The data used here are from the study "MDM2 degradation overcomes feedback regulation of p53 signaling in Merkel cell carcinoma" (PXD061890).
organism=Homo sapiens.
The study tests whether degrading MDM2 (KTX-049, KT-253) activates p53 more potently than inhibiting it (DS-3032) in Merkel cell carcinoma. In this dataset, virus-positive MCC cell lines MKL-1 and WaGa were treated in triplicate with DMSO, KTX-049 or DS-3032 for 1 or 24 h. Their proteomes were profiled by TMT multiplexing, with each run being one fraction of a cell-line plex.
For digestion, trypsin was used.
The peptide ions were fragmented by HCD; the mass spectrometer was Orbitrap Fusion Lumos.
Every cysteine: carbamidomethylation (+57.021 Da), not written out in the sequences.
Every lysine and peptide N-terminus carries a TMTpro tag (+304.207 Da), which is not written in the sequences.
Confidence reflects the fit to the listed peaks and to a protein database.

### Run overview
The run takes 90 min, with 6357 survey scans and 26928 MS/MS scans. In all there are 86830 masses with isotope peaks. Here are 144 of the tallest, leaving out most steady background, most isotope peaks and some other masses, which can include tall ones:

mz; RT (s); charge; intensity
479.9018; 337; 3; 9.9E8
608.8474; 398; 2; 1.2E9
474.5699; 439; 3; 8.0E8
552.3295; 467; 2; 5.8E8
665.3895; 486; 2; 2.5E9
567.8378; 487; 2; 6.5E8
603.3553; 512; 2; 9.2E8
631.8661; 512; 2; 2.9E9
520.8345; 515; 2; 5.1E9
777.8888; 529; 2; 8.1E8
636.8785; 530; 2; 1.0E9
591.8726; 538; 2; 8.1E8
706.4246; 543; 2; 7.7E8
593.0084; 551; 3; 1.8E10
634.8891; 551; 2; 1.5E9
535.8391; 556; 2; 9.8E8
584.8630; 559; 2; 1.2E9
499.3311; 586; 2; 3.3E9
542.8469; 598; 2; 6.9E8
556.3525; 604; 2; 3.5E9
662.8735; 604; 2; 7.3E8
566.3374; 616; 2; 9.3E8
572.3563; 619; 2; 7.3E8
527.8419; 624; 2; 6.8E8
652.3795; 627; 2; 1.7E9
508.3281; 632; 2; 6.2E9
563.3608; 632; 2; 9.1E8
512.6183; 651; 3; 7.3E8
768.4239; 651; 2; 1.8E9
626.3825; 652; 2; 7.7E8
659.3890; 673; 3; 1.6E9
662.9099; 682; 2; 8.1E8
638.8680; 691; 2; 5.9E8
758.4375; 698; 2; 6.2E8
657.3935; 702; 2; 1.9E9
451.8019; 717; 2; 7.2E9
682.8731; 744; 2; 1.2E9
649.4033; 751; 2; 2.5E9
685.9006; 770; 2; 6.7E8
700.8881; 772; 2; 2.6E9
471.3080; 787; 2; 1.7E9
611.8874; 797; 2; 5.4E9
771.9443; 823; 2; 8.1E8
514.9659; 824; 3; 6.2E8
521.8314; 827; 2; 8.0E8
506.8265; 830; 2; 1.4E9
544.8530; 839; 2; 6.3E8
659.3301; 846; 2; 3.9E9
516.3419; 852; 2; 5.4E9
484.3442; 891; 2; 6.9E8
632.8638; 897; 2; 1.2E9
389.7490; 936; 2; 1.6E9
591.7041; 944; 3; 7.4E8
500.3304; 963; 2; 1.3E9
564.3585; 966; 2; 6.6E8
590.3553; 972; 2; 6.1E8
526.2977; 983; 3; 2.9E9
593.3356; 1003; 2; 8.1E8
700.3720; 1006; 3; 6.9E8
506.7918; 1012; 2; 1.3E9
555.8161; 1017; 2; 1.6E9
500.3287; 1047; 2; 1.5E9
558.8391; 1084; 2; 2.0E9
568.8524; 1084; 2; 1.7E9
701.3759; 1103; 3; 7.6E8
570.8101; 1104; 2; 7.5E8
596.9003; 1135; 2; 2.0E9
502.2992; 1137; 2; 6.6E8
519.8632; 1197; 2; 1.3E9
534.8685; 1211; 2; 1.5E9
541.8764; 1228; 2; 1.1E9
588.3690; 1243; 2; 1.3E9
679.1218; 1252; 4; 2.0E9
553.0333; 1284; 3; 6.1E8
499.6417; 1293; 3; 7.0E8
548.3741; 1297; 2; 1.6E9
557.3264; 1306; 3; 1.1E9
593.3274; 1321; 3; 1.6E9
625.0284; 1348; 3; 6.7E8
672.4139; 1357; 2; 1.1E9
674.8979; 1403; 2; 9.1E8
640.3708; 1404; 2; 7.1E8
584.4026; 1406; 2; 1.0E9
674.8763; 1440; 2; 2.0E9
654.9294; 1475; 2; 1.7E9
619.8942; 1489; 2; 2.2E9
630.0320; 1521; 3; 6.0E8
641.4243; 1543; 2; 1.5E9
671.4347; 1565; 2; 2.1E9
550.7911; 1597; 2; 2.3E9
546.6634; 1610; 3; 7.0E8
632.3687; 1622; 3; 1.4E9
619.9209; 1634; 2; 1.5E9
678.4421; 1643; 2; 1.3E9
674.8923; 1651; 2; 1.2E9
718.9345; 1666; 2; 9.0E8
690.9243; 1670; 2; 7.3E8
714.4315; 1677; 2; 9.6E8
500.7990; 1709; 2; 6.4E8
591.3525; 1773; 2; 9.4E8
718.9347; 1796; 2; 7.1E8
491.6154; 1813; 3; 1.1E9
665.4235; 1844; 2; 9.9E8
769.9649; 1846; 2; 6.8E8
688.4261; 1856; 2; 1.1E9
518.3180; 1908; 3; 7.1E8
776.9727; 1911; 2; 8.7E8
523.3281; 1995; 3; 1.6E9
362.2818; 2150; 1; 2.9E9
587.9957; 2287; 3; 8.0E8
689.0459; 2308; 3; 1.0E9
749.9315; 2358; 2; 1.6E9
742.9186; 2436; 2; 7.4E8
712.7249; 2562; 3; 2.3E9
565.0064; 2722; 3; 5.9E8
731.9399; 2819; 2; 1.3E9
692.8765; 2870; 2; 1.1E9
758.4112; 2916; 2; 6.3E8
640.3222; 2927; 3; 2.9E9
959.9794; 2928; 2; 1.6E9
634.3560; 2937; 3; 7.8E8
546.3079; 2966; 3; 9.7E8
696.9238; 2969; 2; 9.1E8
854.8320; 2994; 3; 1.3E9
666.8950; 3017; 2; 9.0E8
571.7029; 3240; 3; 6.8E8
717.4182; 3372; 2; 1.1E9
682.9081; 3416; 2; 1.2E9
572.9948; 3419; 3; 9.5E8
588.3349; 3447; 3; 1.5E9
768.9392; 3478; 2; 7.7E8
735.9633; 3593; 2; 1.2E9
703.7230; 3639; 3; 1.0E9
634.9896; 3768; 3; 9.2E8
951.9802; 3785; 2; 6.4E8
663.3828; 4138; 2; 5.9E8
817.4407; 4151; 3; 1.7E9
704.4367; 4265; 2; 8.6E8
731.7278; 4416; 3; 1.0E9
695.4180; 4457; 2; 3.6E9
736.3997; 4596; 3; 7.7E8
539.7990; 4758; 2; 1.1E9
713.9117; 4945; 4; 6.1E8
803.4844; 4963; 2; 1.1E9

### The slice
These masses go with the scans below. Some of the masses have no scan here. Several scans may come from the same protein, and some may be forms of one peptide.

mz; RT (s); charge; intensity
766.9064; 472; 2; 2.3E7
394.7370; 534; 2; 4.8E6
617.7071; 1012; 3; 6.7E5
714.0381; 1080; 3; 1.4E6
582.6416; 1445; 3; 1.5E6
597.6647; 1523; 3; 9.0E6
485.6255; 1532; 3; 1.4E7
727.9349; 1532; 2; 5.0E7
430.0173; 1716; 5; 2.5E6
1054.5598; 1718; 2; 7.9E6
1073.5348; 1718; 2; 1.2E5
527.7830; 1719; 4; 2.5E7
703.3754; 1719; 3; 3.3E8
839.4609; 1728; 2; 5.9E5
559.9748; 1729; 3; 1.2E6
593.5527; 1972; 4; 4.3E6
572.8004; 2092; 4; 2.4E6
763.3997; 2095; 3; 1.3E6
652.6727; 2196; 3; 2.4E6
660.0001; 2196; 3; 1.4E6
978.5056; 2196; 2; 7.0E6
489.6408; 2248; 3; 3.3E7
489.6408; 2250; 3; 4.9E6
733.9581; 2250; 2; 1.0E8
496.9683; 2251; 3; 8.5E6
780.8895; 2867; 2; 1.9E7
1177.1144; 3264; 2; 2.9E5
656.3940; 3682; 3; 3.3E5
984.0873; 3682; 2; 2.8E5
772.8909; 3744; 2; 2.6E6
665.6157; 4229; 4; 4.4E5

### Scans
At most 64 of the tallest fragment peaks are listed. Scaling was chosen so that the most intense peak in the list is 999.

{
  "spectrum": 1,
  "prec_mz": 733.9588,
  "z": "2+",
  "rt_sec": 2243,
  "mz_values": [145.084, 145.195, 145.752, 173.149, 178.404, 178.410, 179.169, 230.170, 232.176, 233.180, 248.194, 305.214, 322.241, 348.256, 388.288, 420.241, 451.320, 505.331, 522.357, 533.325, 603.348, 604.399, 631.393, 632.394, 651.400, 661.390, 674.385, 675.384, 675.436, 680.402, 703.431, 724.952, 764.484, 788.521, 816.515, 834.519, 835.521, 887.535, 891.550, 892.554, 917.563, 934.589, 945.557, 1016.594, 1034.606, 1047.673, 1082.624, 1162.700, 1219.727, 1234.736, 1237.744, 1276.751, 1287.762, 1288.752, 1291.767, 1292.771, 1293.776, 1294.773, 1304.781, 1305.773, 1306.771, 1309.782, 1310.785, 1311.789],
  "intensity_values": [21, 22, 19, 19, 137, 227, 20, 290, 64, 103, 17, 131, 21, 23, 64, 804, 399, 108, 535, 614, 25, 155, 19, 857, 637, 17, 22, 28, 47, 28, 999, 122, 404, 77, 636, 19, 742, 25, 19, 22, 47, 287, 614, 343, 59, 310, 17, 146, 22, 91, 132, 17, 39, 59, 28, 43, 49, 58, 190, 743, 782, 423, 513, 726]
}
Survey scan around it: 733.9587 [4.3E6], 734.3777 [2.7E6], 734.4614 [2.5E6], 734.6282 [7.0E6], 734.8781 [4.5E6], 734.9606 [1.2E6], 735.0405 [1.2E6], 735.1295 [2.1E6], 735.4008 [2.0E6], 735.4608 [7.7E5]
Top hit: DLVAIEAK - 0.99
What each peak is: y1 +K = 451.320 | y2 +A = 522.357 | y3 +E = 651.400 | y4 +I = 764.484 | y5 +A = 835.521 | y6 +V = 934.589 | y7 +L = 1047.673 | b1 +D = 420.241 | b2 +L = 533.325 | b3 +V = 632.394 | b4 +A = 703.431 | b5 +I = 816.515 | b6 +E = 945.557 | b7 +A = 1016.594 | y6-NH3 = 917.563 | a2 = 505.331 | a3 = 604.399 | a4 = 675.436 | a5 = 788.521 | parent-H2O^2 = 724.952 | whole tag = 305.214

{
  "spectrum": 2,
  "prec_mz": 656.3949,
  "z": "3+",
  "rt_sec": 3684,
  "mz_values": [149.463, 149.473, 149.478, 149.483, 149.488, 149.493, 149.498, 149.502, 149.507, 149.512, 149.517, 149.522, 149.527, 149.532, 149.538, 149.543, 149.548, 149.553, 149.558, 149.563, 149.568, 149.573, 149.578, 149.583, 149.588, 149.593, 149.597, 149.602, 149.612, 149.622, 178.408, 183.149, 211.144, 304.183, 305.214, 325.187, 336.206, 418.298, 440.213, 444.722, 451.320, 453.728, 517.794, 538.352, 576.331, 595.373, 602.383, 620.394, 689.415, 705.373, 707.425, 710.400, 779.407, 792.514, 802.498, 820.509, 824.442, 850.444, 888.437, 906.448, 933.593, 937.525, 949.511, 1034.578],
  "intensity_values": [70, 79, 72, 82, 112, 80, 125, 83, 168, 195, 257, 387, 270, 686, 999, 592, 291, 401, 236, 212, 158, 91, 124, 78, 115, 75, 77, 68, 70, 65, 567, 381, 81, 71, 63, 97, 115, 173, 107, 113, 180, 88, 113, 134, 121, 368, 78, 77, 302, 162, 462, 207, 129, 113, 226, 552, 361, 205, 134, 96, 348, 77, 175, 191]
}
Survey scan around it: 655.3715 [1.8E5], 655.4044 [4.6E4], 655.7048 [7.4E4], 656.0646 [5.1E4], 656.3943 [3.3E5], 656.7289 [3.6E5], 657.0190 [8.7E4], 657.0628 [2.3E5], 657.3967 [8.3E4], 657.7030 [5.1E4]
Top hit: ITTSLLPINN(+0.98)GSK - 0.99
What each peak is: y1 +K = 451.320 | y2 +S = 538.352 | y3 +G = 595.373 | y4 +N(+0.98) = 710.400 | y5 +N = 824.442 | y6 +I = 937.525 | y7 +P = 1034.578 | y7^2 = 517.794 | b1 +I = 418.298 | b3 +TT = 620.394 | b4 +S = 707.425 | b5 +L = 820.509 | b6 +L = 933.593 | b3-H2O = 602.383 | b4-H2O = 689.415 | b5-H2O = 802.498 | a5 = 792.514 | internal PIN = 325.187 | internal PINN(+0.98) = 440.213 | whole tag = 305.214

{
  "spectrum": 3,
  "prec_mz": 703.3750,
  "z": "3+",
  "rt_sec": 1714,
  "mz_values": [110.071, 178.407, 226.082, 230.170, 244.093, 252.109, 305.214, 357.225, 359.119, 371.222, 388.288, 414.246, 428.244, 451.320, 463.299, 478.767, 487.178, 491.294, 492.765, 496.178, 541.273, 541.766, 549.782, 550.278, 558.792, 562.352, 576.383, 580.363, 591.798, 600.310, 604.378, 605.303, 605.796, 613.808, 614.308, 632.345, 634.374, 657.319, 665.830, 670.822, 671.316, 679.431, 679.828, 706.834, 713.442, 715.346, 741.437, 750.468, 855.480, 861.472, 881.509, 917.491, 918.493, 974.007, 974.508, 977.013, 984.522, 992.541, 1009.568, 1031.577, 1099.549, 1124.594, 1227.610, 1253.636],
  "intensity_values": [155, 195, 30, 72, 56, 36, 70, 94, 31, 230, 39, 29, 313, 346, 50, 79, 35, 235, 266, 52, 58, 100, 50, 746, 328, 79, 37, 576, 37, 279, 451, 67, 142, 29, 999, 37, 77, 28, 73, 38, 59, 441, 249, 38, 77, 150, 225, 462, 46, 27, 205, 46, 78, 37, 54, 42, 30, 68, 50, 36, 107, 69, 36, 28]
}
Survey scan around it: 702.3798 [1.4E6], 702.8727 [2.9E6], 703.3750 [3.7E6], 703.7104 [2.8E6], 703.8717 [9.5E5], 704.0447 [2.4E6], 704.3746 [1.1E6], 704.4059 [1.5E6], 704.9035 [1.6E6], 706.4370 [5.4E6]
Top hit: WLHNEDQMAVEK - 0.99
What each peak is: y1 +K = 451.320 | y2 +E = 580.363 | y3 +V = 679.431 | y4 +A = 750.468 | y5 +M = 881.509 | y6 +Q = 1009.568 | y7 +D = 1124.594 | y8 +E = 1253.636 | b1 +W = 491.294 | b2 +L = 604.378 | b3 +H = 741.437 | b3^2 = 371.222 | b4 +N = 855.480 | b4^2 = 428.244 | b5 +E = 984.522 | b5^2 = 492.765 | b6 +D = 1099.549 | b6^2 = 550.278 | b7 +Q = 1227.610 | b7^2 = 614.308 | b8^2 +M = 679.828 | b9^2 +A = 715.346 | y2-H2O = 562.352 | y6-NH3 = 992.541 | b6-H2O^2 = 541.273 | b6-NH3^2 = 541.766 | b7-H2O^2 = 605.303 | b7-NH3^2 = 605.796 | b8-H2O^2 = 670.822 | b8-NH3^2 = 671.316 | b9-NH3^2 = 706.834 | a1 = 463.299 | a2 = 576.383 | a3 = 713.442 | internal NE-H2O = 226.082 | internal NE = 244.093 | internal HN = 252.109 | internal NED = 359.119 | internal NEDQ = 487.178 | internal HNED = 496.178 | immonium H = 110.071 | whole tag = 305.214

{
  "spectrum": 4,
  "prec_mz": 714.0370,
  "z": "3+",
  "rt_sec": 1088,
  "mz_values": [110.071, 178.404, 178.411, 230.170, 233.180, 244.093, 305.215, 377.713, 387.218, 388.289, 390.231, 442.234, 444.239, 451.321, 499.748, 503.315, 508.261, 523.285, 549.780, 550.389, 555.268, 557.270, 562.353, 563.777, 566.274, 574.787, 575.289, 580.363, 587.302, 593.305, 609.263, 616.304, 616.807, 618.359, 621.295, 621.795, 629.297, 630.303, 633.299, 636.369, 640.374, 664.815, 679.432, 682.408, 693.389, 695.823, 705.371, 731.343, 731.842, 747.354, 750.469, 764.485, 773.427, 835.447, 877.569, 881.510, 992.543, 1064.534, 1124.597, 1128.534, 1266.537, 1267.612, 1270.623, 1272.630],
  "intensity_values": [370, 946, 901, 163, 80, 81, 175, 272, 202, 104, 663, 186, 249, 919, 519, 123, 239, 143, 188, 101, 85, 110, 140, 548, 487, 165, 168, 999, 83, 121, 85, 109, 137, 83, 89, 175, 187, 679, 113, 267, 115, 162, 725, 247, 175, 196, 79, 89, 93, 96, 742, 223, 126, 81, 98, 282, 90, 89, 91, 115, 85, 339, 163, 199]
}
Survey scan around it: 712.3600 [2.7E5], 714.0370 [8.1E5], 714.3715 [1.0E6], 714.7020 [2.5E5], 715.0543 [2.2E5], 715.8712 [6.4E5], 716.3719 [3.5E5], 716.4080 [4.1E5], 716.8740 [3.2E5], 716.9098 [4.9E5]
Relative to scan 3, this peptide measures about 31.99 Da heavier. The peaks in common include that scan's y1, y2, y3, y4, y5 and y7. Shifted by that mass, divided by the ion's charge: scan 3's b1 to 523.285, b2 to 636.369, b3 to 773.427, b3^2 to 387.218, b4^2 to 444.239.
Top hit: W(+31.99)LHNEDQMAVEK - 0.90
What each peak is: y1 +K = 451.321 | y2 +E = 580.363 | y3 +V = 679.432 | y4 +A = 750.469 | y5 +M = 881.510 | y7 +DQ = 1124.597 | b1 +W(+31.99) = 523.285 | b2 +L = 636.369 | b3 +H = 773.427 | b3^2 = 387.218 | b4^2 +N = 444.239 | b6^2 +ED = 566.274 | b7^2 +Q = 630.303 | b8^2 +M = 695.823 | b9^2 +A = 731.343 | y2-H2O = 562.353 | y6-NH3 = 992.543 | b2-H2O = 618.359 | b6-H2O^2 = 557.270 | b7-H2O^2 = 621.295 | b7-NH3^2 = 621.795 | internal NE = 244.093 | immonium H = 110.071 | whole tag = 305.215 | b9^2 iso1 = 731.842

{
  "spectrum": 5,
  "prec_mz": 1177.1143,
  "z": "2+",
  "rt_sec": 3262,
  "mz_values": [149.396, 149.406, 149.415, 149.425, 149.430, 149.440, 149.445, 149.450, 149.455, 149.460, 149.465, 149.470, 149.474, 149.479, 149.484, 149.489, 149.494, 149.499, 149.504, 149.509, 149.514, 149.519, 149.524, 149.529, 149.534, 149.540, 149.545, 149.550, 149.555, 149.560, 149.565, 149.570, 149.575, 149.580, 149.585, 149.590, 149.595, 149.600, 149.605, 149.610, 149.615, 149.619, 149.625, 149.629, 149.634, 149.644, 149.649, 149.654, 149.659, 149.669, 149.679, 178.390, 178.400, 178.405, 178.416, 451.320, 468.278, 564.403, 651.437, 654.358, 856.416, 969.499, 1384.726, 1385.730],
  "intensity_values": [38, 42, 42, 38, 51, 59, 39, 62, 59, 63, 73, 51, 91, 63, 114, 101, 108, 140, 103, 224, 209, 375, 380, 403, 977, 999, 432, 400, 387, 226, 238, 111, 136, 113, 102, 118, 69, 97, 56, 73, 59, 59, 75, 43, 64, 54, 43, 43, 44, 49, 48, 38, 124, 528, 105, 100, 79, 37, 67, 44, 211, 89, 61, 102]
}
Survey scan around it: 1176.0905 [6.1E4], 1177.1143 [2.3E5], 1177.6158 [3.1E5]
Top hit: YWSDIPTDQYESLK - 0.90
What each peak is: y1 +K = 451.320 | y2 +L = 564.403 | y3 +S = 651.437 | y9 = 1384.726 | b1 +Y = 468.278 | b2 +W = 654.358 | b4 +SD = 856.416 | b5 +I = 969.499 | y9 iso1 = 1385.730

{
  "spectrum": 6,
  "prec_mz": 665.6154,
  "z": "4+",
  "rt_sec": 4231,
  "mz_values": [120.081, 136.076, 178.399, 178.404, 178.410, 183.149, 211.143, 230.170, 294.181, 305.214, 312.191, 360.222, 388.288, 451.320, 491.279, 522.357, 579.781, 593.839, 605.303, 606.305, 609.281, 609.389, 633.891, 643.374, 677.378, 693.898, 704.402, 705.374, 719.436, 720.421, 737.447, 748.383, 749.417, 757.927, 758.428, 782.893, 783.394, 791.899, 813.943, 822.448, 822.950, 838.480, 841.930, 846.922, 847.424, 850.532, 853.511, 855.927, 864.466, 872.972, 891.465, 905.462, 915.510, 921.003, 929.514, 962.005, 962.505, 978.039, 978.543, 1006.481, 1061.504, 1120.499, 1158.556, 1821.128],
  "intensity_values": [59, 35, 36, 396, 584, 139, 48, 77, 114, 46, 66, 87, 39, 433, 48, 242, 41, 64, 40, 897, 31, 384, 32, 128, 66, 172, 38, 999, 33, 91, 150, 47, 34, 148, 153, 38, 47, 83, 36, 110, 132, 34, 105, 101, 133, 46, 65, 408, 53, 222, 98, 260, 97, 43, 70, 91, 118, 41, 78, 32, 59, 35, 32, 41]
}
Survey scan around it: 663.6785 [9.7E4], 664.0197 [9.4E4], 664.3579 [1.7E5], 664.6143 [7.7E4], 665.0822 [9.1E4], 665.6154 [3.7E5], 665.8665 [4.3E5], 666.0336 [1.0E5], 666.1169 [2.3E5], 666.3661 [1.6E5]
Top hit: no peptide assigned

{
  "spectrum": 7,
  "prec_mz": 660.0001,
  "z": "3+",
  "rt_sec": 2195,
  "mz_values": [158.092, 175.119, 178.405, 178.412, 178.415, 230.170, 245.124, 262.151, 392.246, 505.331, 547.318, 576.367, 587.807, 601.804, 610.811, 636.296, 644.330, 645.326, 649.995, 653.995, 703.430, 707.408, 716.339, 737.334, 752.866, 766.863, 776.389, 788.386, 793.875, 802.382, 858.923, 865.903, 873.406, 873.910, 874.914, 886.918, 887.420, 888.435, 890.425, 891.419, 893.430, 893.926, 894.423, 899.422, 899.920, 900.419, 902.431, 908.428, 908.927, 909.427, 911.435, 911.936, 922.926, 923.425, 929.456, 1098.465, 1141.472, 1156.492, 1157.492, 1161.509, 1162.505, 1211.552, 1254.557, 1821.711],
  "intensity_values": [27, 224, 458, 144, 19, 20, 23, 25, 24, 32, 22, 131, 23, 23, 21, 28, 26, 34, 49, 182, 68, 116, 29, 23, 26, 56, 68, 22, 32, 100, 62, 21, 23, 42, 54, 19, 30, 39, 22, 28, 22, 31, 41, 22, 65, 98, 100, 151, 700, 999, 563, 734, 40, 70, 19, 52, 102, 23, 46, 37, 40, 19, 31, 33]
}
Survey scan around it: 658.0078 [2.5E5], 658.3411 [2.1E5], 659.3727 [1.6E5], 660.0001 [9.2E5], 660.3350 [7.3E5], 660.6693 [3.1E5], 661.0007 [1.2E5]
Top hit: SLAMLGSSEDNTALSR and a sodium ion in place of a proton (+21.982 Da), position not fixed by the fragments - 0.90
What each peak is: y1 +R = 175.119 | y2 +S = 262.151 | y5 +TAL = 547.318 | y7 +DN = 776.389 | y12^2 = 636.296 | y14^2 +AM = 737.334 | y15^2 +L = 793.875 | b1 +S = 392.246 | b2 +L = 505.331 | b3 +A = 576.367 | b4 +M = 707.408 | y1-NH3 = 158.092 | y2-NH3 = 245.124 | y6-NH3 = 644.330 | y11-NH3 = 1141.472 | y12-NH3 = 1254.557 | parent-H2O^3 = 653.995

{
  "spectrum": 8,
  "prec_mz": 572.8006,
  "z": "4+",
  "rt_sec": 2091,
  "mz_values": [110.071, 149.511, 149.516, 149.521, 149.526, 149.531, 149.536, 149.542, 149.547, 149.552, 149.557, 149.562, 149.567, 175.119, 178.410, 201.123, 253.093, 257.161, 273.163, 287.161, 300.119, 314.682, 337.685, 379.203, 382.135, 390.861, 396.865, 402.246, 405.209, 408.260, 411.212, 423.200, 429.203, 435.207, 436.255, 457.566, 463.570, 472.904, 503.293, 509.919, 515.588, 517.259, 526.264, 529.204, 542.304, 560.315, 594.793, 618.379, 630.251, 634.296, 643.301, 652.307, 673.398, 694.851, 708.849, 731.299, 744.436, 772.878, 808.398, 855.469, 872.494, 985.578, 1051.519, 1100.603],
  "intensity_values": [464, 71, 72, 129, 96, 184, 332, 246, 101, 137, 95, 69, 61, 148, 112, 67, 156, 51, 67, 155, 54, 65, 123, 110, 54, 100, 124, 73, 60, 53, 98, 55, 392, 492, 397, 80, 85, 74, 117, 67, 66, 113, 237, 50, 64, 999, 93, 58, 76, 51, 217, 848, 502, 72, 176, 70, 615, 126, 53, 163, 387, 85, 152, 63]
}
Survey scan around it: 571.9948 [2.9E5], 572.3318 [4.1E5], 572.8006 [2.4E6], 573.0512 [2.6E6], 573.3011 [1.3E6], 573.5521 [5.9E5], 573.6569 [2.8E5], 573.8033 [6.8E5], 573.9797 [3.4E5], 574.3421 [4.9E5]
Top hit: MHTTFEHDIQALGTQVR - 0.99
What each peak is: y1 +R = 175.119 | y3 +QV = 402.246 | y4 +T = 503.293 | y5 +G = 560.315 | y6 +L = 673.398 | y7 +A = 744.436 | y8 +Q = 872.494 | y9 +I = 985.578 | y10 +D = 1100.603 | b1 +M = 436.255 | b2^2 +H = 287.161 | b3^2 +T = 337.685 | b6 +TFE = 1051.519 | b6^2 = 526.264 | b7^2 +H = 594.793 | b7^3 = 396.865 | b8^2 +D = 652.307 | b8^3 = 435.207 | b9^2 +I = 708.849 | b9^3 = 472.904 | b10^2 +Q = 772.878 | b10^3 = 515.588 | b11^2 +A = 808.398 | y2-NH3 = 257.161 | y5-H2O = 542.304 | y8-NH3 = 855.469 | b4-H2O^2 = 379.203 | b6-H2O^2 = 517.259 | b8-H2O^2 = 643.301 | a1 = 408.260 | internal HD = 253.093 | internal EHD = 382.135 | internal FEHD = 529.204 | immonium H = 110.071

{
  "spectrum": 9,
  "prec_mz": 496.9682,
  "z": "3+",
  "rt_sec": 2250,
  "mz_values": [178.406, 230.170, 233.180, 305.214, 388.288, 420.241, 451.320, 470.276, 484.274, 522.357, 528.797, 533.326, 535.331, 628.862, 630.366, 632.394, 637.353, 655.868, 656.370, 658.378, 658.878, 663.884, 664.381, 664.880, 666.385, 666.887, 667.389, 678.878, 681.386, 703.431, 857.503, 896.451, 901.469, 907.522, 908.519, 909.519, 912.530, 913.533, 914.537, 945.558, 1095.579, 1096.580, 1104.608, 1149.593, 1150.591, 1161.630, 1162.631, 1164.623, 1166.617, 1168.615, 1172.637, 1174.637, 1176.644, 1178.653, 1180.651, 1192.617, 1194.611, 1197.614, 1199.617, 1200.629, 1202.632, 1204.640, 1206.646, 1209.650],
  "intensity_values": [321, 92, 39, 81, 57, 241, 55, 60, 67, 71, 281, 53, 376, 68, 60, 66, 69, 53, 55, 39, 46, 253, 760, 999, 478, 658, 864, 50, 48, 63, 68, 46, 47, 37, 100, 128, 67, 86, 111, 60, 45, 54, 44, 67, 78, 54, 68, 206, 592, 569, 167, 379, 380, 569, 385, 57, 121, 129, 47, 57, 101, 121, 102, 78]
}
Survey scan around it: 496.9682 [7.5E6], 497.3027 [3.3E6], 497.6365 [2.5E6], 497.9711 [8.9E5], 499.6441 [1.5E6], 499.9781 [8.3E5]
Top hit: DLVAIEAK plus a sodium ion in place of a proton (+21.982 Da), site not determined - 0.40
What each peak is: y1 +K = 451.320 | y2 +A = 522.357 | y5 +AIE(+21.98) = 857.503 | y7^2 +LV = 535.331 | b1 +D = 420.241 | b2 +L = 533.326 | b3 +V = 632.394 | b4 +A = 703.431 | y6-NH3^2 = 470.276 | whole tag = 305.214

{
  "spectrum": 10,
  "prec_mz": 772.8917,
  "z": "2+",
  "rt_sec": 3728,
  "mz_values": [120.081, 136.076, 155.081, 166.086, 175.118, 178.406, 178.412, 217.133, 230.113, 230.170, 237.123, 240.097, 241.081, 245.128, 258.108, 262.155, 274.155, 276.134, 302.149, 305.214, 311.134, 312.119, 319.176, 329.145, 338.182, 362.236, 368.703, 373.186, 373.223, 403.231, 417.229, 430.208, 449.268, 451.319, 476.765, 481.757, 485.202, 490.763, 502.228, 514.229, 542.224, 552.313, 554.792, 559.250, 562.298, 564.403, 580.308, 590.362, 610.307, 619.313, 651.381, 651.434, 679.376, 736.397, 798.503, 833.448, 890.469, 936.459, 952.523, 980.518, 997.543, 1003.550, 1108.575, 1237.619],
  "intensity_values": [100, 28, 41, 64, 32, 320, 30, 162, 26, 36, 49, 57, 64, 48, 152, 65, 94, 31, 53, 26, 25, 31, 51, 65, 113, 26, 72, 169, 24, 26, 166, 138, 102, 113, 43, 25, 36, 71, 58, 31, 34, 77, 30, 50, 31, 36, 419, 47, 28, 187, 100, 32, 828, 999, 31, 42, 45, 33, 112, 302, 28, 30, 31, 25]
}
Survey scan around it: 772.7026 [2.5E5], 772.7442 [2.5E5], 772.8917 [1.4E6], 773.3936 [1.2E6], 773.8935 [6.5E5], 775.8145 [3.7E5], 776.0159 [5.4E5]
Top hit: GSMVGPFQEAAF - 0.99
What each peak is: y1 +F = 166.086 | y2 +A = 237.123 | b1 +G = 362.236 | b2 +S = 449.268 | b3 +M = 580.308 | b4 +V = 679.376 | b5 +G = 736.397 | b6 +P = 833.448 | b7 +F = 980.518 | b8 +Q = 1108.575 | b9 +E = 1237.619 | b3-H2O = 562.298 | a3 = 552.313 | a4 = 651.381 | a7 = 952.523 | internal GP = 155.081 | internal PF-CO = 217.133 | internal QE-CO = 230.113 | internal QE-H2O = 240.097 | internal PF = 245.128 | internal QE = 258.108 | internal FQ = 276.134 | internal GPF = 302.149 | internal QEA-H2O = 311.134 | internal QEA = 329.145 | internal PFQ = 373.186 | internal GPFQ = 430.208 | internal PFQE = 502.228 | immonium F = 120.081 | whole tag = 305.214

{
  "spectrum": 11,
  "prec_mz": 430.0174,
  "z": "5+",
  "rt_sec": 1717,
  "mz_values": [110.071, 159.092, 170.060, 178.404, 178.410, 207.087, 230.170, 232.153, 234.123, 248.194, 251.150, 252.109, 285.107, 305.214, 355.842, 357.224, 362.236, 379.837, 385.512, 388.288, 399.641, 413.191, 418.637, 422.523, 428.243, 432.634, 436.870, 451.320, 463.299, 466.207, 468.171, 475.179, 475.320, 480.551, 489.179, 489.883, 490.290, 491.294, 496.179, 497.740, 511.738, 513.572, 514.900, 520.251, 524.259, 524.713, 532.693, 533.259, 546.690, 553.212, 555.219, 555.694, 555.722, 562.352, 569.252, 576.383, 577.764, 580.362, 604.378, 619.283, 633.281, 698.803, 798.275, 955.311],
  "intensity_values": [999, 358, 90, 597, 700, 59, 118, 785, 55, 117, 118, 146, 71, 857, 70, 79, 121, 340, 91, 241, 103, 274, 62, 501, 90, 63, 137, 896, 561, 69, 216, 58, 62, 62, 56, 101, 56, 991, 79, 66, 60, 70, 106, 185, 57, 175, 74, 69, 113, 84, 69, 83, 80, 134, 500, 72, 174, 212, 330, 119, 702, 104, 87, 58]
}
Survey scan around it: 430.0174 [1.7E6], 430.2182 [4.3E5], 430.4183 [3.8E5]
Relative to scan 3, the neutral mass is about 37.95 Da heavier. Shared peaks include scan 3's b1, b2, b4^2, y1 and y2. Moved by the same mass, divided by the ion's charge: scan 3's b6^2 to 569.252, b7^2 to 633.281, b8^2 to 698.803.
Top hit: WLHNEDQMAVEK and a calcium ion in place of two protons (+37.947 Da), position not fixed by the fragments - 0.90
What each peak is: y1 +K = 451.320 | y2 +E = 580.362 | y10^3 = 514.900 | b1 +W = 491.294 | b2 +L = 604.378 | b4^2 +HN = 428.243 | b6^2 +ED(+37.95) = 569.252 | b7^2 +Q = 633.281 | b8^2 +M = 698.803 | y2-H2O = 562.352 | a1 = 463.299 | a2 = 576.383 | internal LH = 251.150 | internal HN = 252.109 | immonium H = 110.071 | immonium W = 159.092 | whole tag = 305.214

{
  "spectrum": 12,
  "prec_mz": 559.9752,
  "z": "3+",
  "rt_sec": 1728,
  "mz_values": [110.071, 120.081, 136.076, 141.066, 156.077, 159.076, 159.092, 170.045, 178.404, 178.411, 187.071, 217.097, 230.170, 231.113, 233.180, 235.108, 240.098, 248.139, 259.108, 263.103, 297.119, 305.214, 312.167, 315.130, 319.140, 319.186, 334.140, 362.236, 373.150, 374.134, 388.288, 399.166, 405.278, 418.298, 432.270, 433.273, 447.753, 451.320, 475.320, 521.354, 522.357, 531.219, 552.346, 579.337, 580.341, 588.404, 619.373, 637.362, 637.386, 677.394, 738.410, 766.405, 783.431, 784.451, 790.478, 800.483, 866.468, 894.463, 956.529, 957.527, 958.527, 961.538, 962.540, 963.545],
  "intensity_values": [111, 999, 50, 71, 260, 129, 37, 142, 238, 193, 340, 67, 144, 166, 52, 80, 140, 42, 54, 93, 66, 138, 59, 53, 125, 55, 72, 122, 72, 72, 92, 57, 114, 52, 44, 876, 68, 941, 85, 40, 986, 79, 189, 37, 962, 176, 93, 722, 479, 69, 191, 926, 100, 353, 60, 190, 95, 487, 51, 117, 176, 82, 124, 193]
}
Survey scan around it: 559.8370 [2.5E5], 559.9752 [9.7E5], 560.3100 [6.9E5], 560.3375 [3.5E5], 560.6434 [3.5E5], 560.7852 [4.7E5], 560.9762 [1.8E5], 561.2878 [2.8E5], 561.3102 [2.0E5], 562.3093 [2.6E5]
Top hit: GAFGEQFDAK - 0.99
What each peak is: y1 +K = 451.320 | y2 +A = 522.357 | y3 +D = 637.386 | y4 +F = 784.451 | b1 +G = 362.236 | b2 +A = 433.273 | b3 +F = 580.341 | b4 +G = 637.362 | b5 +E = 766.405 | b6 +Q = 894.463 | y3-H2O = 619.373 | y5-H2O^2 = 447.753 | a2 = 405.278 | a3 = 552.346 | a5 = 738.410 | a6 = 866.468 | internal GE-CO = 159.076 | internal GE = 187.071 | internal FD-CO = 235.108 | internal FD = 263.103 | internal GEQ-H2O = 297.119 | internal GEQ = 315.130 | internal FGE = 334.140 | immonium F = 120.081 | whole tag = 305.214

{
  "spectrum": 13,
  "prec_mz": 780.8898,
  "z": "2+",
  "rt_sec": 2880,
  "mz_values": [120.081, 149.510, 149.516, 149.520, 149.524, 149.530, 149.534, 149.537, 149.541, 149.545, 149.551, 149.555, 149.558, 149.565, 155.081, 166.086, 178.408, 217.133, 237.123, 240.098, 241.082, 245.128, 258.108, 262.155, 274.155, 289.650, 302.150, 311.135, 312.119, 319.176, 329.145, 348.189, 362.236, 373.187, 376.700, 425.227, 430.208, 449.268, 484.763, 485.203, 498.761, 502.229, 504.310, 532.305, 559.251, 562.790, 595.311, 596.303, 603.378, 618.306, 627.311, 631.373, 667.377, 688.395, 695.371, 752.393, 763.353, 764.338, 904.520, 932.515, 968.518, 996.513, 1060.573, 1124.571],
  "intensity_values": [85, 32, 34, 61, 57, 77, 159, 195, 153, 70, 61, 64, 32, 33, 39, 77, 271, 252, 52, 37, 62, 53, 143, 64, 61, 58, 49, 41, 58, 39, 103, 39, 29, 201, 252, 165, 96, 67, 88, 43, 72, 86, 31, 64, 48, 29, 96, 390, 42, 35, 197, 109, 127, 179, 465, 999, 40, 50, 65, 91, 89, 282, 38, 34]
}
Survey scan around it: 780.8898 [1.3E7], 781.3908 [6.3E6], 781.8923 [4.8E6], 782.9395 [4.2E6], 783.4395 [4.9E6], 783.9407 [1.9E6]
Relative to scan 10, the neutral mass is about 16.00 Da heavier. The peaks in common include scan 10's b1, b2, y1 and y2. Shifted by that mass: that scan's b3 to 596.303, b4 to 695.371, b5 to 752.393, b7 to 996.513, b8 to 1124.571.
Top hit: GSM(+15.99)VGPFQEAAF - 0.99
What each peak is: y1 +F = 166.086 | y2 +A = 237.123 | b1 +G = 362.236 | b2 +S = 449.268 | b3 +M(+15.99) = 596.303 | b4 +V = 695.371 | b5 +G = 752.393 | b7 +PF = 996.513 | b8 +Q = 1124.571 | b3-CH4SO = 532.305 | b4-CH4SO = 631.373 | b5-CH4SO = 688.395 | b7-CH4SO = 932.515 | b8-CH4SO = 1060.573 | a4 = 667.377 | a7 = 968.518 | internal GPF = 302.150 | internal QEA-H2O = 311.135 | internal QEA = 329.145 | internal PFQ = 373.187 | internal GPFQ = 430.208 | internal PFQE = 502.229 | immonium F = 120.081

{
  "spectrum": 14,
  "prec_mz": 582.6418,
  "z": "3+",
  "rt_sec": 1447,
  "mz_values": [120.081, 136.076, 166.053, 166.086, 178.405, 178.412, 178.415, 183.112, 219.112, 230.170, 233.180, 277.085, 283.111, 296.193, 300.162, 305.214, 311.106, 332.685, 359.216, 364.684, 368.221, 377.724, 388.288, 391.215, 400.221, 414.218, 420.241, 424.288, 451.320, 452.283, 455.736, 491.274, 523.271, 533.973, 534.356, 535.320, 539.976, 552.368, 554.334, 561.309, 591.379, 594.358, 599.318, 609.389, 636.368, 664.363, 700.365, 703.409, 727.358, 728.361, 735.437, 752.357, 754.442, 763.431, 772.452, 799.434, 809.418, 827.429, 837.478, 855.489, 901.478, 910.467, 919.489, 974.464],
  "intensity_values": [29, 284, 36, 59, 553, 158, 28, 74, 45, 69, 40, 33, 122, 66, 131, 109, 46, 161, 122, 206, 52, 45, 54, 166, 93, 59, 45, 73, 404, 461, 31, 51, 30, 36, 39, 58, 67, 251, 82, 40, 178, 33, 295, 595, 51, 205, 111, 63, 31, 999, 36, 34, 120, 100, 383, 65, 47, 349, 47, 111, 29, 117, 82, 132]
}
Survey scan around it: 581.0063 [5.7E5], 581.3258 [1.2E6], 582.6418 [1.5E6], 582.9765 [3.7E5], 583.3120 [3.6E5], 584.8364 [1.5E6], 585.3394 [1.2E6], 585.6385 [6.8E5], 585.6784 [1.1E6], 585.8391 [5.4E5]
Top hit: FM(+15.99)EVM(+15.99)YGTK - 0.99
What each peak is: y1 +K = 451.320 | y2 +T = 552.368 | y3 +G = 609.389 | y4 +Y = 772.452 | y5 +M(+15.99) = 919.489 | b1 +F = 452.283 | b2 +M(+15.99) = 599.318 | b3 +E = 728.361 | b4 +V = 827.429 | b5 +M(+15.99) = 974.464 | y2-H2O = 534.356 | y3-H2O = 591.379 | y3-H2O^2 = 296.193 | y4-H2O = 754.442 | y4-H2O^2 = 377.724 | y5-CH4SO = 855.489 | y5-H2O = 901.478 | b2-CH4SO = 535.320 | b3-CH4SO = 664.363 | b4-CH4SO = 763.431 | b4-H2O = 809.418 | b5-CH4SO = 910.467 | a1 = 424.288 | a3 = 700.365 | a4 = 799.434 | parent-CH4SO^3 = 561.309 | internal M(+15.99)E = 277.085 | internal M(+15.99)Y-CO = 283.111 | internal M(+15.99)Y = 311.106 | immonium F = 120.081 | immonium Y = 136.076 | whole tag = 305.214

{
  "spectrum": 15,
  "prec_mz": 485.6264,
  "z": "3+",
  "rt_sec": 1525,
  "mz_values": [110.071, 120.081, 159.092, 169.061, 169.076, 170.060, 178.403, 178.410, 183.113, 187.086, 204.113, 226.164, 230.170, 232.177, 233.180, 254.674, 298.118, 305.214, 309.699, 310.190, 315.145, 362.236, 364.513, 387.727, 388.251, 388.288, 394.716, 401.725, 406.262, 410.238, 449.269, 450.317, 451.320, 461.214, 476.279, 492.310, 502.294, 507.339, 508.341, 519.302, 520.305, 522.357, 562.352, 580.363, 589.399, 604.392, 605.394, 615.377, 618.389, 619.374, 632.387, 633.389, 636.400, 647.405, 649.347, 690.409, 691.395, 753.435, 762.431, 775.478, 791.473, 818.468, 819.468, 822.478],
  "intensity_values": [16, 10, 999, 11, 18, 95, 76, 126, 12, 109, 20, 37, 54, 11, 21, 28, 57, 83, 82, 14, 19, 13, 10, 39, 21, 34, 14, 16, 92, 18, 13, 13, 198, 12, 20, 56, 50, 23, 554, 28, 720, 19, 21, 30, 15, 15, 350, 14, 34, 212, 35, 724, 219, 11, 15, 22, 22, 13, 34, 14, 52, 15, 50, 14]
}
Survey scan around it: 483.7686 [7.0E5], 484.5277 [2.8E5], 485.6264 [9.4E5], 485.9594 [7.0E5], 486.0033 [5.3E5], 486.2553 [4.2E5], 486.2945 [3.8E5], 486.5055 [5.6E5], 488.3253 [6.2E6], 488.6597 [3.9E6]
Top hit: TNLWQGK - 0.99
What each peak is: y1 +K = 451.320 | y1^2 = 226.164 | y2 +G = 508.341 | y2^2 = 254.674 | y3 +Q = 636.400 | y4 +W = 822.478 | b1 +T = 406.262 | b2 +N = 520.305 | b3 +L = 633.389 | b4 +W = 819.468 | y3-H2O = 618.389 | y3-NH3 = 619.374 | y3-NH3^2 = 310.190 | b2-H2O = 502.294 | b3-H2O = 615.377 | a2 = 492.310 | a3 = 605.394 | a4 = 791.473 | internal WQ = 315.145 | immonium W = 159.092 | whole tag = 305.214

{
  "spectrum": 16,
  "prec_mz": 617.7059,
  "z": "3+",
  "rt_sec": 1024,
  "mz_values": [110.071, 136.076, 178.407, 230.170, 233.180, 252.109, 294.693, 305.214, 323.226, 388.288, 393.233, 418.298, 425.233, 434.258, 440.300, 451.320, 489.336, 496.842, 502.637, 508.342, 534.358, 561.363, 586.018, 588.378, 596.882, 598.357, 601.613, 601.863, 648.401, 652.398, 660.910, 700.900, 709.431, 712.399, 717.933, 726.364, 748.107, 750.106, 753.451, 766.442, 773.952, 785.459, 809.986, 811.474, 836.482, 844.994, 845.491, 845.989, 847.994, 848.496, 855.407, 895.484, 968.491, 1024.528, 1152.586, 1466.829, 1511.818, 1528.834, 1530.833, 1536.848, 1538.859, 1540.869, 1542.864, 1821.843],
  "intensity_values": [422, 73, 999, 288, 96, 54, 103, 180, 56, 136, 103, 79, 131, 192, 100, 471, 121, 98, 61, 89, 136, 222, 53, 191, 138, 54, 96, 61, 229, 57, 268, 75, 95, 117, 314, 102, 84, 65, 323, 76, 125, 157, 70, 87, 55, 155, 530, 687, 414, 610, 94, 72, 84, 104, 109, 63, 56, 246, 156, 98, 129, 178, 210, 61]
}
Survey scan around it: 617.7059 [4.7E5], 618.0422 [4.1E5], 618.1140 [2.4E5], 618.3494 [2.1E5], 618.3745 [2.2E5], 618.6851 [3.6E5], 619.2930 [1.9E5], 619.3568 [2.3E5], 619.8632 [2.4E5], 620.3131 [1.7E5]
Top hit: EYEELKK - 0.90
What each peak is: y1 +K = 451.320 | y6^2 = 709.431 | b1 +E = 434.258 | b3 +YE = 726.364 | b4 +E = 855.407 | b5 +L = 968.491 | b6^2 +K = 700.900 | immonium Y = 136.076 | whole tag = 305.214
Likely also present: LAYNEEQIHK, 3+, precursor 618.35. Ions: b2 = 489.336 | y2 = 588.378 | b3 = 652.398 | b4 = 766.442 | b5 = 895.484 | b6 = 1024.528 | b7 = 1152.586

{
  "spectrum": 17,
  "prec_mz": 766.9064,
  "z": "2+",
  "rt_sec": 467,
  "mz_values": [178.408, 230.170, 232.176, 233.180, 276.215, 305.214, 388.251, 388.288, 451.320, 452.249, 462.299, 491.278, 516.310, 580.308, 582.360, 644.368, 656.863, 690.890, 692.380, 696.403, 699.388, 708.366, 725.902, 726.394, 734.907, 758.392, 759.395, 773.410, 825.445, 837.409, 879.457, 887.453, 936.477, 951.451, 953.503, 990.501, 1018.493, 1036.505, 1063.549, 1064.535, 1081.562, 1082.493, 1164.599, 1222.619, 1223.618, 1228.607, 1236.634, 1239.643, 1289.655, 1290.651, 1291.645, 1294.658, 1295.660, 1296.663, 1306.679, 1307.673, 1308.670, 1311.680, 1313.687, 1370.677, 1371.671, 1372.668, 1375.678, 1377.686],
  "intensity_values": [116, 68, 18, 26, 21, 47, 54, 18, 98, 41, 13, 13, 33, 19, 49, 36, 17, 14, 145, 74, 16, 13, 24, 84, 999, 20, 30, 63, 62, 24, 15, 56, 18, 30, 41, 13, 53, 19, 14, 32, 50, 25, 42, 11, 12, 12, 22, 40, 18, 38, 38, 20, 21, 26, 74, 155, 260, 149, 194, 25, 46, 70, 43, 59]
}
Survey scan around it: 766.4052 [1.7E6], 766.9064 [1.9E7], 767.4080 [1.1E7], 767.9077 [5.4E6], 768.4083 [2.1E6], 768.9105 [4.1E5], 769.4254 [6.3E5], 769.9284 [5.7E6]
Top hit: M(+15.99)QQENMK - 0.99
What each peak is: y1 +K = 451.320 | y2 +M = 582.360 | y3 +N = 696.403 | y4 +E = 825.445 | y5 +Q = 953.503 | y6 +Q = 1081.562 | b1 +M(+15.99) = 452.249 | b2 +Q = 580.308 | b3 +Q = 708.366 | b4 +E = 837.409 | b5 +N = 951.451 | b6 +M = 1082.493 | y5-NH3 = 936.477 | y6-H2O = 1063.549 | y6-NH3 = 1064.535 | b2-CH4SO = 516.310 | b3-CH4SO = 644.368 | b4-CH4SO = 773.410 | b5-CH4SO = 887.453 | b6-CH4SO = 1018.493 | parent-CH4SO^2 = 734.907 | parent-NH3^2 = 758.392 | whole tag = 305.214

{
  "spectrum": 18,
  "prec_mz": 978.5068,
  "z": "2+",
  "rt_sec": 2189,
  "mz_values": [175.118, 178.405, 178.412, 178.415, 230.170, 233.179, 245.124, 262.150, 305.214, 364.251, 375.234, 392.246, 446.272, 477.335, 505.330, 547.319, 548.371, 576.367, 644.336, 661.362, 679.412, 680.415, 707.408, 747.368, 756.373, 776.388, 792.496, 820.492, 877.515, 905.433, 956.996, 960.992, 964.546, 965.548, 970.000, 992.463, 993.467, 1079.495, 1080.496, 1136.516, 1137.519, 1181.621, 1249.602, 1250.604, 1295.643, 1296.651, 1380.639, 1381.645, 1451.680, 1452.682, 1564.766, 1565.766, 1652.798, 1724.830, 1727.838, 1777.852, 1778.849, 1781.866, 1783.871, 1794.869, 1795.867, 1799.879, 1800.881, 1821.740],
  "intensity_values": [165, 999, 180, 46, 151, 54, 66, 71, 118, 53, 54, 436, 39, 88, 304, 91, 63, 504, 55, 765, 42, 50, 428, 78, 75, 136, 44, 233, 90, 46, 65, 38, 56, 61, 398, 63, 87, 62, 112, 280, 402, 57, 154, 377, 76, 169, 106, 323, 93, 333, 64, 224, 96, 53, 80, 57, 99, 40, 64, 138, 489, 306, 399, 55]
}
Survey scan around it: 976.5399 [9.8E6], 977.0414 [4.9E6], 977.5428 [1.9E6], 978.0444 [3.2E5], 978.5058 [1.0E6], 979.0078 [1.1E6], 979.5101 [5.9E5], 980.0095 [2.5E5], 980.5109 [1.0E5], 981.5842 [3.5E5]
Against scan 7, the neutral mass is about 21.98 Da lighter. The peaks in common include that scan's b1, b2, b3, b4, y1, y2, y5 and y7.
Top hit: SLAMLGSSEDNTALSR - 0.99
What each peak is: y1 +R = 175.118 | y2 +S = 262.150 | y3 +L = 375.234 | y4 +A = 446.272 | y5 +T = 547.319 | y6 +N = 661.362 | y7 +D = 776.388 | y8 +E = 905.433 | y9 +S = 992.463 | y10 +S = 1079.495 | y11 +G = 1136.516 | y12 +L = 1249.602 | y13 +M = 1380.639 | y14 +A = 1451.680 | y15 +L = 1564.766 | b1 +S = 392.246 | b2 +L = 505.330 | b3 +A = 576.367 | b4 +M = 707.408 | b5 +L = 820.492 | b6 +G = 877.515 | b7 +S = 964.546 | b10 +SED = 1295.643 | y2-NH3 = 245.124 | y6-NH3 = 644.336 | a1 = 364.251 | a2 = 477.335 | a3 = 548.371 | a4 = 679.412 | a5 = 792.496 | whole tag = 305.214 | b7 iso1 = 965.548

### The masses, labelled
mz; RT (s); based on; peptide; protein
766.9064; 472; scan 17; M(+15.99)QQENMK; FBL
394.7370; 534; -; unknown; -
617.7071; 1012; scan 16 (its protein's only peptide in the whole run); EYEELKK; POFUT2 (rests on one peptide)
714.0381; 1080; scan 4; W(+31.99)LHNEDQMAVEK; TALDO1
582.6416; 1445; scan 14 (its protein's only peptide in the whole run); FM(+15.99)EVM(+15.99)YGTK; ECE1 (rests on one peptide)
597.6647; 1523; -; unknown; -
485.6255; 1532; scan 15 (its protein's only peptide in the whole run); TNLWQGK; SUMF2 (rests on one peptide)
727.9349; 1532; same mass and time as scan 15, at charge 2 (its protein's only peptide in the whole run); TNLWQGK; SUMF2 (rests on one peptide)
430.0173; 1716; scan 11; WLHNEDQMAVEK + a calcium ion in place of two protons (+37.947 Da) (site open); TALDO1
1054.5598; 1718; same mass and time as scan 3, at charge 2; WLHNEDQMAVEK; TALDO1
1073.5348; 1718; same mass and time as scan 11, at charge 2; WLHNEDQMAVEK with a calcium ion in place of two protons (+37.947 Da); the site is not settled; TALDO1
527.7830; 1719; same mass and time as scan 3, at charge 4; WLHNEDQMAVEK; TALDO1
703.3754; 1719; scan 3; WLHNEDQMAVEK; TALDO1
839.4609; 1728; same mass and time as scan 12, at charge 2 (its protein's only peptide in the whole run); GAFGEQFDAK; TRERF1 (rests on one peptide)
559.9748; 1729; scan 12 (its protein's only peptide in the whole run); GAFGEQFDAK; TRERF1 (rests on one peptide)
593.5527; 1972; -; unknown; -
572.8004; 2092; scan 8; MHTTFEHDIQALGTQVR; SPTBN1
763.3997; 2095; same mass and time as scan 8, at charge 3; MHTTFEHDIQALGTQVR; SPTBN1
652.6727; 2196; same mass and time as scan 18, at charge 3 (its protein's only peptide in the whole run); SLAMLGSSEDNTALSR; SNX1 (rests on one peptide)
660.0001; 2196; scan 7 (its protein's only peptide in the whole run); SLAMLGSSEDNTALSR with a sodium ion in place of a proton (+21.982 Da); the site is not settled; SNX1 (rests on one peptide)
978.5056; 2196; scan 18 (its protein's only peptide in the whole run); SLAMLGSSEDNTALSR; SNX1 (rests on one peptide)
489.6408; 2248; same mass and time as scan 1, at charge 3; DLVAIEAK; SPTBN1
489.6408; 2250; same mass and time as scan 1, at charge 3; DLVAIEAK; SPTBN1
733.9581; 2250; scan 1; DLVAIEAK; SPTBN1
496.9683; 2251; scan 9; DLVAIEAK, carrying a sodium ion in place of a proton (+21.982 Da) at an undetermined site (only a guess); SPTBN1, if the peptide is right
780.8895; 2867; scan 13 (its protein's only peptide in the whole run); GSM(+15.99)VGPFQEAAF; PIN4 (rests on one peptide)
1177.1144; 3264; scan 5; YWSDIPTDQYESLK; IPO13
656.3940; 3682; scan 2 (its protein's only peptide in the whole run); ITTSLLPINN(+0.98)GSK; SNX1 (rests on one peptide)
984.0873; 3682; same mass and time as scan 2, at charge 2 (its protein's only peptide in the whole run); ITTSLLPINN(+0.98)GSK; SNX1 (rests on one peptide)
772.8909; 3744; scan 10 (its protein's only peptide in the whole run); GSMVGPFQEAAF; PIN4 (rests on one peptide)
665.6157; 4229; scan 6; unknown; -

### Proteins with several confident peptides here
- Scans 1 and 8: 2 peptides of Spectrin beta chain, non-erythrocytic 1 (SPTBN1, Q01082). These scans cover residues 1004-1011 and 1845-1861 of its 2364 residues. Scan 9 may belong here too.
- Scans 2, 7 and 18: 2 peptides of Sorting nexin-1 (SNX1, Q13596). These scans cover residues 61-73 and 350-365 of its 522 residues.